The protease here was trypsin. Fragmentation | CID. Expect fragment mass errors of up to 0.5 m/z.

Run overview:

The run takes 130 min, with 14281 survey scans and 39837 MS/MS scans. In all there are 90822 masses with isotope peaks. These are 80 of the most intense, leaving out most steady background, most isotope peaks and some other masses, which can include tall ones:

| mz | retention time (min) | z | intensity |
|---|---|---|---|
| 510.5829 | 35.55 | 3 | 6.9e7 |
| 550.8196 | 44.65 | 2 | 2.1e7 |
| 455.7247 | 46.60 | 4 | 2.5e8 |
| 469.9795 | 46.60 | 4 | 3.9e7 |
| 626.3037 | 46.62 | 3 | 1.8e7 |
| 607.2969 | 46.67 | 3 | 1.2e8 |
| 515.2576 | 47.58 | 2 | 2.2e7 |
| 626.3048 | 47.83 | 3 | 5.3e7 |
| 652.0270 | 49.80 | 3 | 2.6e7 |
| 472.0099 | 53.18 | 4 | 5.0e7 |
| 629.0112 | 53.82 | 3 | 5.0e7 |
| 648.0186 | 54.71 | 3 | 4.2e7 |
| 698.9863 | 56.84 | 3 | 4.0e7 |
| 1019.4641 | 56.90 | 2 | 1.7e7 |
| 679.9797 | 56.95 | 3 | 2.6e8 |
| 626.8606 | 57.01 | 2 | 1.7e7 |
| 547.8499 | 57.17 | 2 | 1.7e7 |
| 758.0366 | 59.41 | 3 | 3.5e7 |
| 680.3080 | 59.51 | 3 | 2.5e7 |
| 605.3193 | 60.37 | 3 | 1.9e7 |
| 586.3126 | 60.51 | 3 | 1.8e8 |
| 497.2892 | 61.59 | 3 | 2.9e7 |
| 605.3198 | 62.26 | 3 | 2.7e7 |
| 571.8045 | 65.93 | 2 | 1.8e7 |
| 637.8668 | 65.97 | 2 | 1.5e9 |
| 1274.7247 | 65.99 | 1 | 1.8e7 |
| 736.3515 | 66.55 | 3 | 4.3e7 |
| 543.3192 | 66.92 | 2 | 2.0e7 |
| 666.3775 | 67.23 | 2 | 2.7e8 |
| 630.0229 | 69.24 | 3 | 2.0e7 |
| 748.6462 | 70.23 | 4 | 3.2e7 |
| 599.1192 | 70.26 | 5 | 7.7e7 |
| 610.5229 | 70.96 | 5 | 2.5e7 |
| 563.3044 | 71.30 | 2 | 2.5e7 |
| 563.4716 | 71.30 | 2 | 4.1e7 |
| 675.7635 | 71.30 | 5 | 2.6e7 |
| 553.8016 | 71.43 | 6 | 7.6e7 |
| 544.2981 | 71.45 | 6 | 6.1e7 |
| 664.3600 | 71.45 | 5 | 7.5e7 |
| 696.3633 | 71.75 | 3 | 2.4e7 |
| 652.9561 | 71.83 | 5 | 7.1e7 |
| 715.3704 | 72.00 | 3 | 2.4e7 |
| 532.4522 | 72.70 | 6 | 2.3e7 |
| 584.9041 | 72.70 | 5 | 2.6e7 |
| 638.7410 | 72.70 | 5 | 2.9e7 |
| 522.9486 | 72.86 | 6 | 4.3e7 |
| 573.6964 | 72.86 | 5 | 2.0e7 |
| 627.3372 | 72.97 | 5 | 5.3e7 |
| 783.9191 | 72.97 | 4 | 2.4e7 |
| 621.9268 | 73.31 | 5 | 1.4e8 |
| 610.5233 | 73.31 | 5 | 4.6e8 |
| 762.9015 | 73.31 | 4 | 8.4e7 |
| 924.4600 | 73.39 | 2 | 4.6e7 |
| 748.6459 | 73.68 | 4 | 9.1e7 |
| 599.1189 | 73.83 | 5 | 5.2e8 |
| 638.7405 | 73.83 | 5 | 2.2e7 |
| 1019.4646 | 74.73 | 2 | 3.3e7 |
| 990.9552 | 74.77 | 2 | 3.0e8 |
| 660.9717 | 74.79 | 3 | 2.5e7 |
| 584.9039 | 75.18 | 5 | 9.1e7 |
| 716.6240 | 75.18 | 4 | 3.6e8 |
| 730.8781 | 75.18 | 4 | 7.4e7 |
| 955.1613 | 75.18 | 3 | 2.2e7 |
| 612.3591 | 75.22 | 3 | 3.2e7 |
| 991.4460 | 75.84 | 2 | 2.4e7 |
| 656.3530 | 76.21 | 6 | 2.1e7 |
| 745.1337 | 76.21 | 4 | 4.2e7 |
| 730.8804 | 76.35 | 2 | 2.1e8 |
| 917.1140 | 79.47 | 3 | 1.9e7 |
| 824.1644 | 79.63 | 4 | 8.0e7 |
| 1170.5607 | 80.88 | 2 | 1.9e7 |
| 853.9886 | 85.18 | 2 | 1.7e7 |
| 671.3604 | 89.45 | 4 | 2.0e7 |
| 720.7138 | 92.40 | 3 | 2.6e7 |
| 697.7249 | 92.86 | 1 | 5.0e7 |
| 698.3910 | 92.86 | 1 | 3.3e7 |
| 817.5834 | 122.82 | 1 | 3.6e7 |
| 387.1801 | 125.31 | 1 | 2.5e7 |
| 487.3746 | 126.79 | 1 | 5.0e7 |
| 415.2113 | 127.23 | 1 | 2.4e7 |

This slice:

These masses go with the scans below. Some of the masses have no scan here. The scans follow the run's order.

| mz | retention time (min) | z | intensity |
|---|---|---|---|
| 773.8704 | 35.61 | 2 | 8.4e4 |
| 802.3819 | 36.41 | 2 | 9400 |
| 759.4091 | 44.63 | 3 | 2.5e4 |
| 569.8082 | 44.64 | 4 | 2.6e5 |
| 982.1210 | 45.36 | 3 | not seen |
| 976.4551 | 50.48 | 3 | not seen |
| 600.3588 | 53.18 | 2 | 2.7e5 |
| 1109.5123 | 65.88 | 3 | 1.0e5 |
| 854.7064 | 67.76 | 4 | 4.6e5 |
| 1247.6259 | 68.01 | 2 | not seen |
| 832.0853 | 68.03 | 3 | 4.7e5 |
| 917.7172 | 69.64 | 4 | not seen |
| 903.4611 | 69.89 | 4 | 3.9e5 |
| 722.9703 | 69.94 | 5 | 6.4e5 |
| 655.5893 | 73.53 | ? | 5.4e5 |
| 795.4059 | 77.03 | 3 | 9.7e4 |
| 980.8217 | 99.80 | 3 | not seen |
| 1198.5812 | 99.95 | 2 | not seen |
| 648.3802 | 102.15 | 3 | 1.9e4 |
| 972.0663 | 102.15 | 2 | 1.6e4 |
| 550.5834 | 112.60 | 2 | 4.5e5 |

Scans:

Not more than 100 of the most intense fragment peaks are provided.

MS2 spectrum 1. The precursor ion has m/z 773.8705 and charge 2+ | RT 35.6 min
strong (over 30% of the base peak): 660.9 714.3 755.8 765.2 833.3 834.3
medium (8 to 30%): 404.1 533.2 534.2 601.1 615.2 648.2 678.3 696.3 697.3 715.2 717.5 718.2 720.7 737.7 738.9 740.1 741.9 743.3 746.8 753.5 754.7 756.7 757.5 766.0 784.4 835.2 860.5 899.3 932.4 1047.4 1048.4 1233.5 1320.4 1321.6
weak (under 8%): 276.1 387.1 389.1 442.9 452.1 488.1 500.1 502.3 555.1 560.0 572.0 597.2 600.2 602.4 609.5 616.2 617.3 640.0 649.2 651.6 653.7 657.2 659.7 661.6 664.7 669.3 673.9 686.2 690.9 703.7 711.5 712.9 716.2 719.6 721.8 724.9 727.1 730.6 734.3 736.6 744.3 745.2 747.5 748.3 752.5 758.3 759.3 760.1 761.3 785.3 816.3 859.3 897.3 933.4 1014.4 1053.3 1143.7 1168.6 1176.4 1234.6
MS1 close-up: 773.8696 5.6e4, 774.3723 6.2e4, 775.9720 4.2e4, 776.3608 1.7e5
Putative peptide: LLSGEDVGQDEGATR, 99%
Matched peaks:
276.1  y2
387.1  y4-NH3
404.1  y4
500.1  b5
533.2  y5
534.2  y5 M+1
597.2  b6-H2O
615.2  b6
616.2  b6 M+1
648.2  y6
649.2  y6 M+1
660.9  y13 2+
686.2  a7
696.3  b7-H2O
714.3  b7
715.2  b7 M+1
717.5  y14 2+
743.3  a8
765.2  precursor-H2O 2+
816.3  y8-NH3
833.3  y8
834.3  y8 M+1
899.3  b9
932.4  y9
933.4  y9 M+1
1014.4  b10
1047.4  y10
1048.4  y10 M+1
1176.4  y11
1233.5  y12
1234.6  y12 M+1
1320.4  y13

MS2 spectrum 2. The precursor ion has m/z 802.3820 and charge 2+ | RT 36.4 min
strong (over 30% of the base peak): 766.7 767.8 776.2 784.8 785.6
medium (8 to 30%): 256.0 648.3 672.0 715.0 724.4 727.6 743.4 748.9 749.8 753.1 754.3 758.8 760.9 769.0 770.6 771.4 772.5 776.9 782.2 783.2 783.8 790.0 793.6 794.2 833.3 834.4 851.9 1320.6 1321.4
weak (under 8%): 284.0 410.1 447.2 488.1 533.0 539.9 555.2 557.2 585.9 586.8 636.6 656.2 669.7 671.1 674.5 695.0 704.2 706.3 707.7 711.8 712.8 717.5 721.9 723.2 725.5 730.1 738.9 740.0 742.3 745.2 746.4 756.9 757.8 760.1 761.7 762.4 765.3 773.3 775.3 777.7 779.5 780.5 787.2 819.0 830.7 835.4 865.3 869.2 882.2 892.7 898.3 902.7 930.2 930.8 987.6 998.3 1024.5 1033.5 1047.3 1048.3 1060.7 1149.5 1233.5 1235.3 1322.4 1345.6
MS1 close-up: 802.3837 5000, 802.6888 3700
Against scan 1, the neutral mass is about 57.02 Da heavier. Shared peaks include scan 1's y6, y8, y12 and y13. Shifted by that mass: scan 1's b5 to 557.2, b7 to 771.4.
Putative peptide: [Carbamidomethyl]-LLSGEDVGQDEGATR, 85%
Matched peaks:
256.0  a2
410.1  b4-H2O
557.2  b5
648.3  y6
771.4  b7
776.2  y7
793.6  precursor-H2O 2+
833.3  y8
834.4  y8 M+1
1233.5  y12
1320.6  y13
1321.4  y13 M+1

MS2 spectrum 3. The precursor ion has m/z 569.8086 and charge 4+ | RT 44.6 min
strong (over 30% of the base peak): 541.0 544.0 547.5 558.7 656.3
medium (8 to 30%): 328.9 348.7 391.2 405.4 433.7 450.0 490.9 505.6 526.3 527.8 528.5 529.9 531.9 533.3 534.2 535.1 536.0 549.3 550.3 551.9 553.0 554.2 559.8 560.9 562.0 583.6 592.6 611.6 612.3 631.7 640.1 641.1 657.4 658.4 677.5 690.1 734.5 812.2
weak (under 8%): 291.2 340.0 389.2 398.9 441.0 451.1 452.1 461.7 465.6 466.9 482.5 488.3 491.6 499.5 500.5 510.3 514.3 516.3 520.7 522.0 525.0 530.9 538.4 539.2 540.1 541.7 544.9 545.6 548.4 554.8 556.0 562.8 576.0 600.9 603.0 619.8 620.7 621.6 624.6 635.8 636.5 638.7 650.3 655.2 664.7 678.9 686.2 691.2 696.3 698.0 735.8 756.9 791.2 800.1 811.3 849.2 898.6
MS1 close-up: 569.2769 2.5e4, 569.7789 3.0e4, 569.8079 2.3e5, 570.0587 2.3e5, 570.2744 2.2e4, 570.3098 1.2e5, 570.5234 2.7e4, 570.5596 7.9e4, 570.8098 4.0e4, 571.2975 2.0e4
Putative peptide: YPQKRPPWEVEGARPRPGR, 95%
Matched peaks:
389.2  b3
405.4  y7 2+
547.5  y10 2+
612.3  y11 2+
656.3  b5-NH3
657.4  b5-NH3 M+1
734.5  b12 2+

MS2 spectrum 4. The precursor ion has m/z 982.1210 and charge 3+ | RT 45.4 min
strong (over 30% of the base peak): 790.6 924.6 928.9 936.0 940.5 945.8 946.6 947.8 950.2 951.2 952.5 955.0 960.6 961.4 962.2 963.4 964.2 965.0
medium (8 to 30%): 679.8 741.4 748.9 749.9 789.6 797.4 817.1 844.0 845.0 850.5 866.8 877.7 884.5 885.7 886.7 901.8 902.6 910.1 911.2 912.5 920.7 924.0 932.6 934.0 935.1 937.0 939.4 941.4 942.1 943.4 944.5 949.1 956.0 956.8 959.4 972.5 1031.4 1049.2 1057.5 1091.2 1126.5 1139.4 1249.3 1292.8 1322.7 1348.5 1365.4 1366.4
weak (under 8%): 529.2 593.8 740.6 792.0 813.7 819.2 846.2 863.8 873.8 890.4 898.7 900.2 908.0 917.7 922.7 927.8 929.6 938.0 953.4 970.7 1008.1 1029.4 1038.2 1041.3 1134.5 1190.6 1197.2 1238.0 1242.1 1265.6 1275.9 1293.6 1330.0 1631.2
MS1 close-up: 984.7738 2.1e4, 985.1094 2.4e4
Putative peptide: unknown

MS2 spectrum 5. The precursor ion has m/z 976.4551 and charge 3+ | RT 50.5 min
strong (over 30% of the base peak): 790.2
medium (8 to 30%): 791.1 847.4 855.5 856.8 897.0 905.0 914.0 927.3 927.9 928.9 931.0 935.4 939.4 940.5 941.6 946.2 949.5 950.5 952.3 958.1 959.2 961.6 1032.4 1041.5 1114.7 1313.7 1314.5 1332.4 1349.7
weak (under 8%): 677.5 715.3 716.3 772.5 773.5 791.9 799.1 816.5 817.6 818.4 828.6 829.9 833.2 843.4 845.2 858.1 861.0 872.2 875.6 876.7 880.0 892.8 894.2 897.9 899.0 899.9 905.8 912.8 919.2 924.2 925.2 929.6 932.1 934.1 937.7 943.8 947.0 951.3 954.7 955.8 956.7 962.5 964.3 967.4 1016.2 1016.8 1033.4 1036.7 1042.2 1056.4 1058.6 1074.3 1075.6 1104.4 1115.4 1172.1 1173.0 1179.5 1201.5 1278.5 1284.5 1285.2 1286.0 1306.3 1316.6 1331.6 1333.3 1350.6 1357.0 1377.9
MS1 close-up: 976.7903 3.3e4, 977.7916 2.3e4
Putative peptide: SGASGPENFQVGSMPPAQQQITSGQMHR, 90%
Matched peaks:
790.2  y14 2+
816.5  y7
847.4  b9
855.5  y15 2+
905.0  y25 3+
927.9  y17 2+
929.6  y8
1114.7  y20 2+
1313.7  y11
1314.5  y11 M+1
1349.7  b14
1350.6  b14 M+1

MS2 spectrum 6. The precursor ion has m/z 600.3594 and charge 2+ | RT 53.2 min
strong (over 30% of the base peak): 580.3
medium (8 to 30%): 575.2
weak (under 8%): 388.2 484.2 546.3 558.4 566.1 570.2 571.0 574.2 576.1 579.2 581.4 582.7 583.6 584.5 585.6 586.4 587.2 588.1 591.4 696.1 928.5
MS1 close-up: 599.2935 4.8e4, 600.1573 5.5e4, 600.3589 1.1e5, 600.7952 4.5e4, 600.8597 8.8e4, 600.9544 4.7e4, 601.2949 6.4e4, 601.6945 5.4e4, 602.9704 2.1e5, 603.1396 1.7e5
Putative peptide: [Carbamidomethyl]-TLVLIGASGVGR, 40%
Matched peaks:
484.2  b4
579.2  b5-H2O
580.3  b5-NH3
581.4  b5-NH3 M+1
591.4  precursor-H2O 2+

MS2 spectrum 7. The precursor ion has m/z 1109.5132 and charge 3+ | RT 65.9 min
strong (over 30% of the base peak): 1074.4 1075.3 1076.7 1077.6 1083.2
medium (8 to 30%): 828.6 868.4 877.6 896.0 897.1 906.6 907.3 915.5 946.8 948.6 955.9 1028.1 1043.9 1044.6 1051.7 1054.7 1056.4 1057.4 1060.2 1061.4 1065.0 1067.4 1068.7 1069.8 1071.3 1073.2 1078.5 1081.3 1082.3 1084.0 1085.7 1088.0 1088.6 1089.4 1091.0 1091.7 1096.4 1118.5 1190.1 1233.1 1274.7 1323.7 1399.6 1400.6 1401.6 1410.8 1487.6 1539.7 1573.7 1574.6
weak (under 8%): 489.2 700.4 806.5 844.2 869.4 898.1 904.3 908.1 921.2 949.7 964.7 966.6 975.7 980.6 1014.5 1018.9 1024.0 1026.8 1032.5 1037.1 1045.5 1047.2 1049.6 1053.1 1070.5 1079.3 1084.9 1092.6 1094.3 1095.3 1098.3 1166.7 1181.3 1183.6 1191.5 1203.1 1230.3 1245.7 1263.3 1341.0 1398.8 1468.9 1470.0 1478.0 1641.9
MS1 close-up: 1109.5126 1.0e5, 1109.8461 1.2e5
Putative peptide: LSQKS[Phospho]PSLEEGADAFISSPDIPGTSEETPEK, 60%; LS[Phospho]QKSPSLEEGADAFISSPDIPGTSEETPEK, 15%; LSQKSPS[Phospho]LEEGADAFISSPDIPGTSEETPEK, 15%
Localization is not certain.
Matched peaks for the first candidate:
489.2  y9 2+
700.4  y13 2+
828.6  b16-H3PO4 2+
844.2  y16 2+
868.4  b16-H2O 2+
877.6  b16 2+
915.5  b18-H3PO4 2+
1032.5  b9-H2O
1070.5  b20 2+
1074.4  y10
1075.3  y10 M+1
1076.7  precursor-H3PO4 3+
1399.6  y13
1400.6  y13 M+1
1573.7  y15
1574.6  y15 M+1

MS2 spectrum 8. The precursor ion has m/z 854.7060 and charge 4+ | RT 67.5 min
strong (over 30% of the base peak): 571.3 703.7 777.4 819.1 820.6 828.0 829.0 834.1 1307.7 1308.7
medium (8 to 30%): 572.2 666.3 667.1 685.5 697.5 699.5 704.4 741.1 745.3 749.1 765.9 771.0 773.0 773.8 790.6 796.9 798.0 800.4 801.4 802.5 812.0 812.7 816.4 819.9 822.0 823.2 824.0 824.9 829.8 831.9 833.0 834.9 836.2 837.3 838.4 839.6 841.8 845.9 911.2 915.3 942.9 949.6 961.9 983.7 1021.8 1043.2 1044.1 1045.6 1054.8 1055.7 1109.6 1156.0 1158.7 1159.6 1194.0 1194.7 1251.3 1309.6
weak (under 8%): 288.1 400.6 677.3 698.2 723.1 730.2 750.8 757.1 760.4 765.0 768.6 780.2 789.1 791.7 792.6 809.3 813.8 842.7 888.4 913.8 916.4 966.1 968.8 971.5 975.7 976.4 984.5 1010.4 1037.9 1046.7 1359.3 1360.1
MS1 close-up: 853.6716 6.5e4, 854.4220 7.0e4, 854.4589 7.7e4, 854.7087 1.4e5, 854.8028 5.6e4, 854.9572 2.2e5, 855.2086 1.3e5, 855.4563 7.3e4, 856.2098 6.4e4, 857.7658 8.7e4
Putative peptide: N[Deamidated]VREATESFASDPILYRPVAVALDTKGPEIR, 85%; NVREATESFASDPILYRPVAVALDTKGPEIR picked at isotope +1, 5%
The extra dalton could be deamidation or an isotope peak.
Matched peaks for the first candidate:
288.1  y2
571.3  y5 or b5
699.5  y6
703.7  y19 3+ or b13 2+
771.0  y21 3+
800.4  y7
816.4  b15 2+
888.4  b8
915.3  y8
916.4  y8 M+1
1054.8  y19 2+
1109.6  b20 2+
1156.0  y21 2+
1194.7  b22 2+
1251.3  b23 2+
1359.3  b25 2+

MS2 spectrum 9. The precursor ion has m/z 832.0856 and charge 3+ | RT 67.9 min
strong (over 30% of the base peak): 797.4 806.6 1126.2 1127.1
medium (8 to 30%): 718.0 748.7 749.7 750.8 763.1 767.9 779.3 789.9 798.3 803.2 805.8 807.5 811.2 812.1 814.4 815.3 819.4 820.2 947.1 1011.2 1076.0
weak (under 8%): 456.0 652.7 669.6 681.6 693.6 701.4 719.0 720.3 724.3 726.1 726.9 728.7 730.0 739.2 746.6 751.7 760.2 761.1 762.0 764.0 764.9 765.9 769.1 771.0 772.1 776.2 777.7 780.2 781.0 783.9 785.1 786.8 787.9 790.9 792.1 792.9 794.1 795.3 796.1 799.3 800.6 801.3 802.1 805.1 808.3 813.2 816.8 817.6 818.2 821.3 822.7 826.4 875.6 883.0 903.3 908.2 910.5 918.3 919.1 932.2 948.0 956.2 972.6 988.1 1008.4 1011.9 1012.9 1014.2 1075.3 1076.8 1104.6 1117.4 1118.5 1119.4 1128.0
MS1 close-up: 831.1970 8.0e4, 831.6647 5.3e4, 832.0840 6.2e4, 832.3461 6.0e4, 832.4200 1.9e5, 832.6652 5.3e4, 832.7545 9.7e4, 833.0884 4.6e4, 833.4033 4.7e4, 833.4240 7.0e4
Putative peptide: [Carbamidomethyl]-SVTEQGAELSNEERNLLSVAYK, 70%
Matched peaks:
947.1  y17 2+
1011.2  y18 2+
1076.0  y19 2+
1126.2  y20 2+

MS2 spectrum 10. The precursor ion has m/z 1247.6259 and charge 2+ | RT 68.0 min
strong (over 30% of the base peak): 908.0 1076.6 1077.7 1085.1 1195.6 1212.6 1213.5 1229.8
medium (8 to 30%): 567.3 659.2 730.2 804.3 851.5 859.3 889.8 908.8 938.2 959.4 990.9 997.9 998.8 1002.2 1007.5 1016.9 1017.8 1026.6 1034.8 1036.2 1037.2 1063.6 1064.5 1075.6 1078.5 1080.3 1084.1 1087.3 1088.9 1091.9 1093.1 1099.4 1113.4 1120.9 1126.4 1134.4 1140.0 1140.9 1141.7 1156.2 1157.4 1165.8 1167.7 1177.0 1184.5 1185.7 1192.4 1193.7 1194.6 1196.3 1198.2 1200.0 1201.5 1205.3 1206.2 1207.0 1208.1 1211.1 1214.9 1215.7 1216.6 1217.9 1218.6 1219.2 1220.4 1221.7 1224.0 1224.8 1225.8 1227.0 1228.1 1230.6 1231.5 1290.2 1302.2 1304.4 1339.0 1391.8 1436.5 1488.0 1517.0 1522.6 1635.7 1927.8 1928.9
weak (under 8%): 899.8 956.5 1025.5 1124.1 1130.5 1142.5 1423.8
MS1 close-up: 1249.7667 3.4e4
Putative peptide: [Carbamidomethyl]-SVTEQGAELSNEERNLLSVAYK, 70%
Matched peaks:
567.3  y5
659.2  b6
730.2  b7
859.3  b8
908.0  b16 2+
1063.6  y9
1064.5  y9 M+1
1075.6  y19 2+
1522.6  y13
1635.7  y14
1927.8  b17
1928.9  b17 M+1

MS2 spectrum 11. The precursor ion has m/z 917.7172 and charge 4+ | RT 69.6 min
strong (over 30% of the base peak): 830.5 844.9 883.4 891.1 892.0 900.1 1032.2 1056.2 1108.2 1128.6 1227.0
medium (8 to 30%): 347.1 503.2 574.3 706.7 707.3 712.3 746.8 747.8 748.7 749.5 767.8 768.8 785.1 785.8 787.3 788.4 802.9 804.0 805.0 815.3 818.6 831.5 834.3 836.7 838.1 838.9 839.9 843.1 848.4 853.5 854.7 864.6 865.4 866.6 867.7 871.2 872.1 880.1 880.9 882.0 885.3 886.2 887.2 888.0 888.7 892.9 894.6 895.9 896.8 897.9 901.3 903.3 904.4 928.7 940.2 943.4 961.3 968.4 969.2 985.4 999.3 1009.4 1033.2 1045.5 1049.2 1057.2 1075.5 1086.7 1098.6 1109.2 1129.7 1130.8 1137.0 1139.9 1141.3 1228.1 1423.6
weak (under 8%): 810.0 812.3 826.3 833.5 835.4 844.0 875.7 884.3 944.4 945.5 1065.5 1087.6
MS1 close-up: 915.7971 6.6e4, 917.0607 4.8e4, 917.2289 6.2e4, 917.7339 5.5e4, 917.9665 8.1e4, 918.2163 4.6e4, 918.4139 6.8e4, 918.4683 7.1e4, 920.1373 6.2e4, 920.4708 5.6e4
Putative peptide: unidentified

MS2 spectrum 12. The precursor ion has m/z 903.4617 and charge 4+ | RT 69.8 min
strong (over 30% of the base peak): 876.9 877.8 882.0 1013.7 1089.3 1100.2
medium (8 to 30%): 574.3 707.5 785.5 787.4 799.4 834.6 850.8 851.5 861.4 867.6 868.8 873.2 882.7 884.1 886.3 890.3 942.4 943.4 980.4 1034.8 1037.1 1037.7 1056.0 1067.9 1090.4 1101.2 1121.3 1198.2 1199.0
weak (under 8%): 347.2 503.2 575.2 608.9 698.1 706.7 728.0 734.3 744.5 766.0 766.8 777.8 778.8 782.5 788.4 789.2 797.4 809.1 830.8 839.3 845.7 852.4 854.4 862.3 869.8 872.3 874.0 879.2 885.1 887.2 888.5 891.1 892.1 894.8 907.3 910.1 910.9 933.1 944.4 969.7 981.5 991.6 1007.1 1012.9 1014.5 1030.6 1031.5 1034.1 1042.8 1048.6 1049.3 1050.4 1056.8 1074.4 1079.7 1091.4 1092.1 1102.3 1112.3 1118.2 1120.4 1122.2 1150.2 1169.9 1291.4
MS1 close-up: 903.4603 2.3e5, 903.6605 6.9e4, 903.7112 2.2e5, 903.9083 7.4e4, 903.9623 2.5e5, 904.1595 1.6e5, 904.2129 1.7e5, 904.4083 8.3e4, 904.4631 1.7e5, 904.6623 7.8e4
Putative peptide: LGVHALSC[Carbamidomethyl]HGWVLGEHGDSSVPVWSGVNVAGVSLK, 99%
Matched peaks:
347.2  y3
503.2  y5
574.3  y6
575.2  y6 M+1
787.4  y8
788.4  y8 M+1
799.4  b23 3+
834.6  y17-H2O 2+
861.4  b24 3+
877.8  b16 2+
890.3  b25 3+
942.4  b27 3+
943.4  y10
944.4  y10 M+1
980.4  b28 3+
1030.6  y11
1031.5  y11 M+1
1037.1  b30 3+
1056.0  b31 3+
1089.3  b32 3+
1100.2  b21 2+
1198.2  b23 2+

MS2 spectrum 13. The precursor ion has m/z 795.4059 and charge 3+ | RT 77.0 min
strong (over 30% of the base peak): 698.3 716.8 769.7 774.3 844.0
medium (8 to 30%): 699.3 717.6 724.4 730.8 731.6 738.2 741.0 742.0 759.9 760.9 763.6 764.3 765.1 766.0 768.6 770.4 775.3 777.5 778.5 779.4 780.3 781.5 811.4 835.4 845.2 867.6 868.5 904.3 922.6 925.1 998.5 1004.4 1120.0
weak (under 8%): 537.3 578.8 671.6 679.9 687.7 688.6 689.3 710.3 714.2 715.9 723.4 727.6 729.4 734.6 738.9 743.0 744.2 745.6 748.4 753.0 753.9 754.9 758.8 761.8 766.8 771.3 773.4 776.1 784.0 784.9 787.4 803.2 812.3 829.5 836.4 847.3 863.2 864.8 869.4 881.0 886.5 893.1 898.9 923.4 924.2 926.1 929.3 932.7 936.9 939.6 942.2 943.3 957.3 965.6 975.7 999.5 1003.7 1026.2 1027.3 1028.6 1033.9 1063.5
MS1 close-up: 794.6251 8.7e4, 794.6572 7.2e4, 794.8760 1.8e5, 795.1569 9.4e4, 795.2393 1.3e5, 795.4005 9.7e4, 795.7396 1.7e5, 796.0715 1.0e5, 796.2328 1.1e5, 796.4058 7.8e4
Putative peptide: FGNAFLNRFMC[Carbamidomethyl]SQLPNQVLK, 99%
Matched peaks:
537.3  b5
698.3  y6
764.3  b7
778.5  b13-H2O 2+
811.4  y7
812.3  y7 M+1
844.0  b14 2+
922.6  y8-NH3
939.6  y8
998.5  y16 2+

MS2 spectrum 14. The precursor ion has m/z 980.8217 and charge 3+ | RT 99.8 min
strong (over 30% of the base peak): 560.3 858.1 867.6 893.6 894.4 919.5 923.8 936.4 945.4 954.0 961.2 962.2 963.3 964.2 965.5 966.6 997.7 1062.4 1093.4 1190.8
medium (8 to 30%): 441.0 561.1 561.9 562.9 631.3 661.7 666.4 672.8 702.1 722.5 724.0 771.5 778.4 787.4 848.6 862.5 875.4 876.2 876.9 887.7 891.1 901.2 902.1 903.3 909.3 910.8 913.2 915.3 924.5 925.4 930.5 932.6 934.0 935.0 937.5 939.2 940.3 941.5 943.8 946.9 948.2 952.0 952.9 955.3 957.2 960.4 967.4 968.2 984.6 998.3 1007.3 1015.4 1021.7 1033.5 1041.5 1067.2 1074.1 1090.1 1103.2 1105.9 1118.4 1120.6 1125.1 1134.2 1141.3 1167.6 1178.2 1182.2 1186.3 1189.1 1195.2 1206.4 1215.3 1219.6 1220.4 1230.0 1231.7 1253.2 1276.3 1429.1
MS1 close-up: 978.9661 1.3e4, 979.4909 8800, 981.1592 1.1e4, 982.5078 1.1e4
Putative peptide: LLTMEINPDYAAITQQMLDFAGLQDK picked at isotope +1, 35%
Matched peaks:
560.3  y5
778.4  y7
893.6  y8
957.2  y17 2+
1190.8  b21 2+ or b10

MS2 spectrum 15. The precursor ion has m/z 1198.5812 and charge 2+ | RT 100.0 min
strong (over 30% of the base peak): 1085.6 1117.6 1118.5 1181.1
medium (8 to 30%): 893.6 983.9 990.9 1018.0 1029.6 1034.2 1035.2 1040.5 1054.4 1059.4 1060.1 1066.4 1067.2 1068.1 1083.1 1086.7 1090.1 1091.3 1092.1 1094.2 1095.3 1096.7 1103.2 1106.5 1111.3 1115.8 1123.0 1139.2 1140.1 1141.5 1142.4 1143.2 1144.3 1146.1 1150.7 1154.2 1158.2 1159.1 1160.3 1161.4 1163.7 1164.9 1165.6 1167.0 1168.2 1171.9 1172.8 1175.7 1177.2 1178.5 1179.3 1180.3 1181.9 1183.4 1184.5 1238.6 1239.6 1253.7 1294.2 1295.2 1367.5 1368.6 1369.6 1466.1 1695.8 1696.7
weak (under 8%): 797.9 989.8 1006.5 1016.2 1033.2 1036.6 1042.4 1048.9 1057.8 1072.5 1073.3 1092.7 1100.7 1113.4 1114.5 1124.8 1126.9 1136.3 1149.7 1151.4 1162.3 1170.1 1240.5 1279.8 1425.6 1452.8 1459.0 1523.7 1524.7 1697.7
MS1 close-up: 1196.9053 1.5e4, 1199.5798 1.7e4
Putative peptide: GQEDGDVGDGVEGPVQEVLDLLR, 90%
Matched peaks:
983.9  y19 2+
1158.2  b12
1170.1  y22 2+
1238.6  y11
1239.6  y11 M+1
1367.5  y12
1368.6  y12 M+1
1523.7  y14
1524.7  y14 M+1
1695.8  y16

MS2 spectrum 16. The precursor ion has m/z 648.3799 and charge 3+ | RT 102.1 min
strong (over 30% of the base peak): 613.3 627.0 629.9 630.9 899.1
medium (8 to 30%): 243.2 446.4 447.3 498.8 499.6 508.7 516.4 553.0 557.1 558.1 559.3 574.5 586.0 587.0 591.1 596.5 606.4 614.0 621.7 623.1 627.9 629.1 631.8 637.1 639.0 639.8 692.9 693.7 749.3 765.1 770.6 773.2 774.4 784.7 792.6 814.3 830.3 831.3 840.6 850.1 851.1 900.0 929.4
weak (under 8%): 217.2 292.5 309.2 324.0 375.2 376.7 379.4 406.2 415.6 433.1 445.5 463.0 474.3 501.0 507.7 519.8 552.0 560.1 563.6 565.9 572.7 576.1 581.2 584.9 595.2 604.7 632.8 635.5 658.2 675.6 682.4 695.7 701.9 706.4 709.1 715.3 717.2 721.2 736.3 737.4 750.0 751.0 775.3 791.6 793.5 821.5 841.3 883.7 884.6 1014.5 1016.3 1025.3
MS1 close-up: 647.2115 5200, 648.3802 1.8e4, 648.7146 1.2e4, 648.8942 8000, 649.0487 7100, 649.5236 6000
Putative peptide: IMGIATAGVSLVGDVISLVK, 90%
Matched peaks:
217.2  a2
446.4  y4
586.0  b13 2+
692.9  b15 2+
715.3  b8
749.3  b16 2+
765.1  y16 2+
814.3  b9
821.5  y17 2+
830.3  y8
899.1  b19 2+
929.4  y9
1014.5  b11

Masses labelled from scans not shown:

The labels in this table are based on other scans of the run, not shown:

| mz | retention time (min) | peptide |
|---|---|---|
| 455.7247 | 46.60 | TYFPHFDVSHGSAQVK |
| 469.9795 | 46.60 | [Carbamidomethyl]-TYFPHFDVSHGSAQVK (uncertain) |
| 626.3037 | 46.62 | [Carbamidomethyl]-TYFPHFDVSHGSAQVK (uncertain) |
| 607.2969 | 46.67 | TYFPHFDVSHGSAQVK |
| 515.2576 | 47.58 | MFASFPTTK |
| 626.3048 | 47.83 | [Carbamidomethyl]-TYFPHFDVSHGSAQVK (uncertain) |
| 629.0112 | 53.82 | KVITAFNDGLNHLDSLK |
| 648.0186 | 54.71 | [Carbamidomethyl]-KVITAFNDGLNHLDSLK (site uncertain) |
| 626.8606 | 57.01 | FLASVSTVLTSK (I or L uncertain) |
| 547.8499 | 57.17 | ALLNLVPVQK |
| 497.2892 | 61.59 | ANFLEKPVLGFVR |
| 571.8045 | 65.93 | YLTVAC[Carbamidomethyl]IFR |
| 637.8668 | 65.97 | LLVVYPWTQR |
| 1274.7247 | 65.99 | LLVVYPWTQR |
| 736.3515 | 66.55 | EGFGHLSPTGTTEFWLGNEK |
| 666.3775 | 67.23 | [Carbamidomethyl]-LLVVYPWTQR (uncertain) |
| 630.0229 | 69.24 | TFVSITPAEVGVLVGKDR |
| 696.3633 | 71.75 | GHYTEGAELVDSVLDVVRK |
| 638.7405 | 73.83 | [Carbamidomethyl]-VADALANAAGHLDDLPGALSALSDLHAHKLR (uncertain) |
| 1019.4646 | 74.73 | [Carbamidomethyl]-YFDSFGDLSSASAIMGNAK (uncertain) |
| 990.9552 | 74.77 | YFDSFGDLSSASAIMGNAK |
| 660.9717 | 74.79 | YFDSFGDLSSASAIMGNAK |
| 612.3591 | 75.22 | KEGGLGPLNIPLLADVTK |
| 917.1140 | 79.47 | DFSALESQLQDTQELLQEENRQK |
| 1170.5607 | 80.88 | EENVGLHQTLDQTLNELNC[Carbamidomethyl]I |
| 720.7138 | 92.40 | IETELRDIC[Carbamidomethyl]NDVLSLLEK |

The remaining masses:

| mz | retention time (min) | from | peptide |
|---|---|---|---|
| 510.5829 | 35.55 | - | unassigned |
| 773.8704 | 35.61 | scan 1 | LLSGEDVGQDEGATR |
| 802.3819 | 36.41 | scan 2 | [Carbamidomethyl]-LLSGEDVGQDEGATR |
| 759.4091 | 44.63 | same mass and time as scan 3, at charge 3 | YPQKRPPWEVEGARPRPGR |
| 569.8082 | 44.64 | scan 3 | YPQKRPPWEVEGARPRPGR |
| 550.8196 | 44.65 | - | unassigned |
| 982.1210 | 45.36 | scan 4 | unassigned |
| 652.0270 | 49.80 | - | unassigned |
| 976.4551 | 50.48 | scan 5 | SGASGPENFQVGSMPPAQQQITSGQMHR |
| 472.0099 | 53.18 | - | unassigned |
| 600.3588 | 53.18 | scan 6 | [Carbamidomethyl]-TLVLIGASGVGR (only a guess) |
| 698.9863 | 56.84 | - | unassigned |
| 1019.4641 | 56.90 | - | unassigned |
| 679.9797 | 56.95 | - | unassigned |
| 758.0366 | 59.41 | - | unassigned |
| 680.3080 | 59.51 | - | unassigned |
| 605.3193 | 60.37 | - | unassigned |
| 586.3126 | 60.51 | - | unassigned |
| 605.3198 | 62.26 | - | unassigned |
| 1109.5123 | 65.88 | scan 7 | LSQKS[Phospho]PSLEEGADAFISSPDIPGTSEETPEK (site uncertain) |
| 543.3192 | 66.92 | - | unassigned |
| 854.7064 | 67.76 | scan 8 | N[Deamidated]VREATESFASDPILYRPVAVALDTKGPEIR |
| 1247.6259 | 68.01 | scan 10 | [Carbamidomethyl]-SVTEQGAELSNEERNLLSVAYK (uncertain) |
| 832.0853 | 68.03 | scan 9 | [Carbamidomethyl]-SVTEQGAELSNEERNLLSVAYK (uncertain) |
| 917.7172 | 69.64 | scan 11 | unassigned |
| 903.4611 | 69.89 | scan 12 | LGVHALSC[Carbamidomethyl]HGWVLGEHGDSSVPVWSGVNVAGVSLK |
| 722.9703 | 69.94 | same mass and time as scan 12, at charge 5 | LGVHALSC[Carbamidomethyl]HGWVLGEHGDSSVPVWSGVNVAGVSLK |
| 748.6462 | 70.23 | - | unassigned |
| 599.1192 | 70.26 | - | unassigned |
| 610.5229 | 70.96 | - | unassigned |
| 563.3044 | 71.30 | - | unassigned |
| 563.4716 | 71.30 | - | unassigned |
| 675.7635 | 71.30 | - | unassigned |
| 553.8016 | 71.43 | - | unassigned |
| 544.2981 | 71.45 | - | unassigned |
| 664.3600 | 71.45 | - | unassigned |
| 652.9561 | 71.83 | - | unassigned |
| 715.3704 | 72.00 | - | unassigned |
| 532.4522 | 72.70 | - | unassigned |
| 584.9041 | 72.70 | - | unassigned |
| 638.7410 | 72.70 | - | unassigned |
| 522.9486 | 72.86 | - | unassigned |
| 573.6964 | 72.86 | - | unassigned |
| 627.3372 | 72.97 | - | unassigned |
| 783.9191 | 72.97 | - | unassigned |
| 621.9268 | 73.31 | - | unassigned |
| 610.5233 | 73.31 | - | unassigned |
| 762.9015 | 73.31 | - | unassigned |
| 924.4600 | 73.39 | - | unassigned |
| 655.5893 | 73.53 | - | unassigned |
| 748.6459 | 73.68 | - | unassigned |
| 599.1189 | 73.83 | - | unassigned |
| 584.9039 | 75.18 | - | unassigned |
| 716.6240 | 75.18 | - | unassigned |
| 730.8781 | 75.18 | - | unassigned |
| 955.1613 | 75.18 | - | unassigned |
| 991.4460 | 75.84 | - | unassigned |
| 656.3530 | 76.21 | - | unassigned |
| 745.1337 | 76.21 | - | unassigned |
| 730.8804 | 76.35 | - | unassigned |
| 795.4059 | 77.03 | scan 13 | FGNAFLNRFMC[Carbamidomethyl]SQLPNQVLK |
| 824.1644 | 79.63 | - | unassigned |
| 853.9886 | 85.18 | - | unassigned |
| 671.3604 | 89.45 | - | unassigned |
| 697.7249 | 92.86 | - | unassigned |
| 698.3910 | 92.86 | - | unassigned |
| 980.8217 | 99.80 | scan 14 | LLTMEINPDYAAITQQMLDFAGLQDK picked at isotope +1 (only a guess) |
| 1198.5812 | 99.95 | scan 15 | GQEDGDVGDGVEGPVQEVLDLLR |
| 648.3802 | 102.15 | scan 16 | IMGIATAGVSLVGDVISLVK |
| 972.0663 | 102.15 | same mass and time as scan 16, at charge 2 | IMGIATAGVSLVGDVISLVK |
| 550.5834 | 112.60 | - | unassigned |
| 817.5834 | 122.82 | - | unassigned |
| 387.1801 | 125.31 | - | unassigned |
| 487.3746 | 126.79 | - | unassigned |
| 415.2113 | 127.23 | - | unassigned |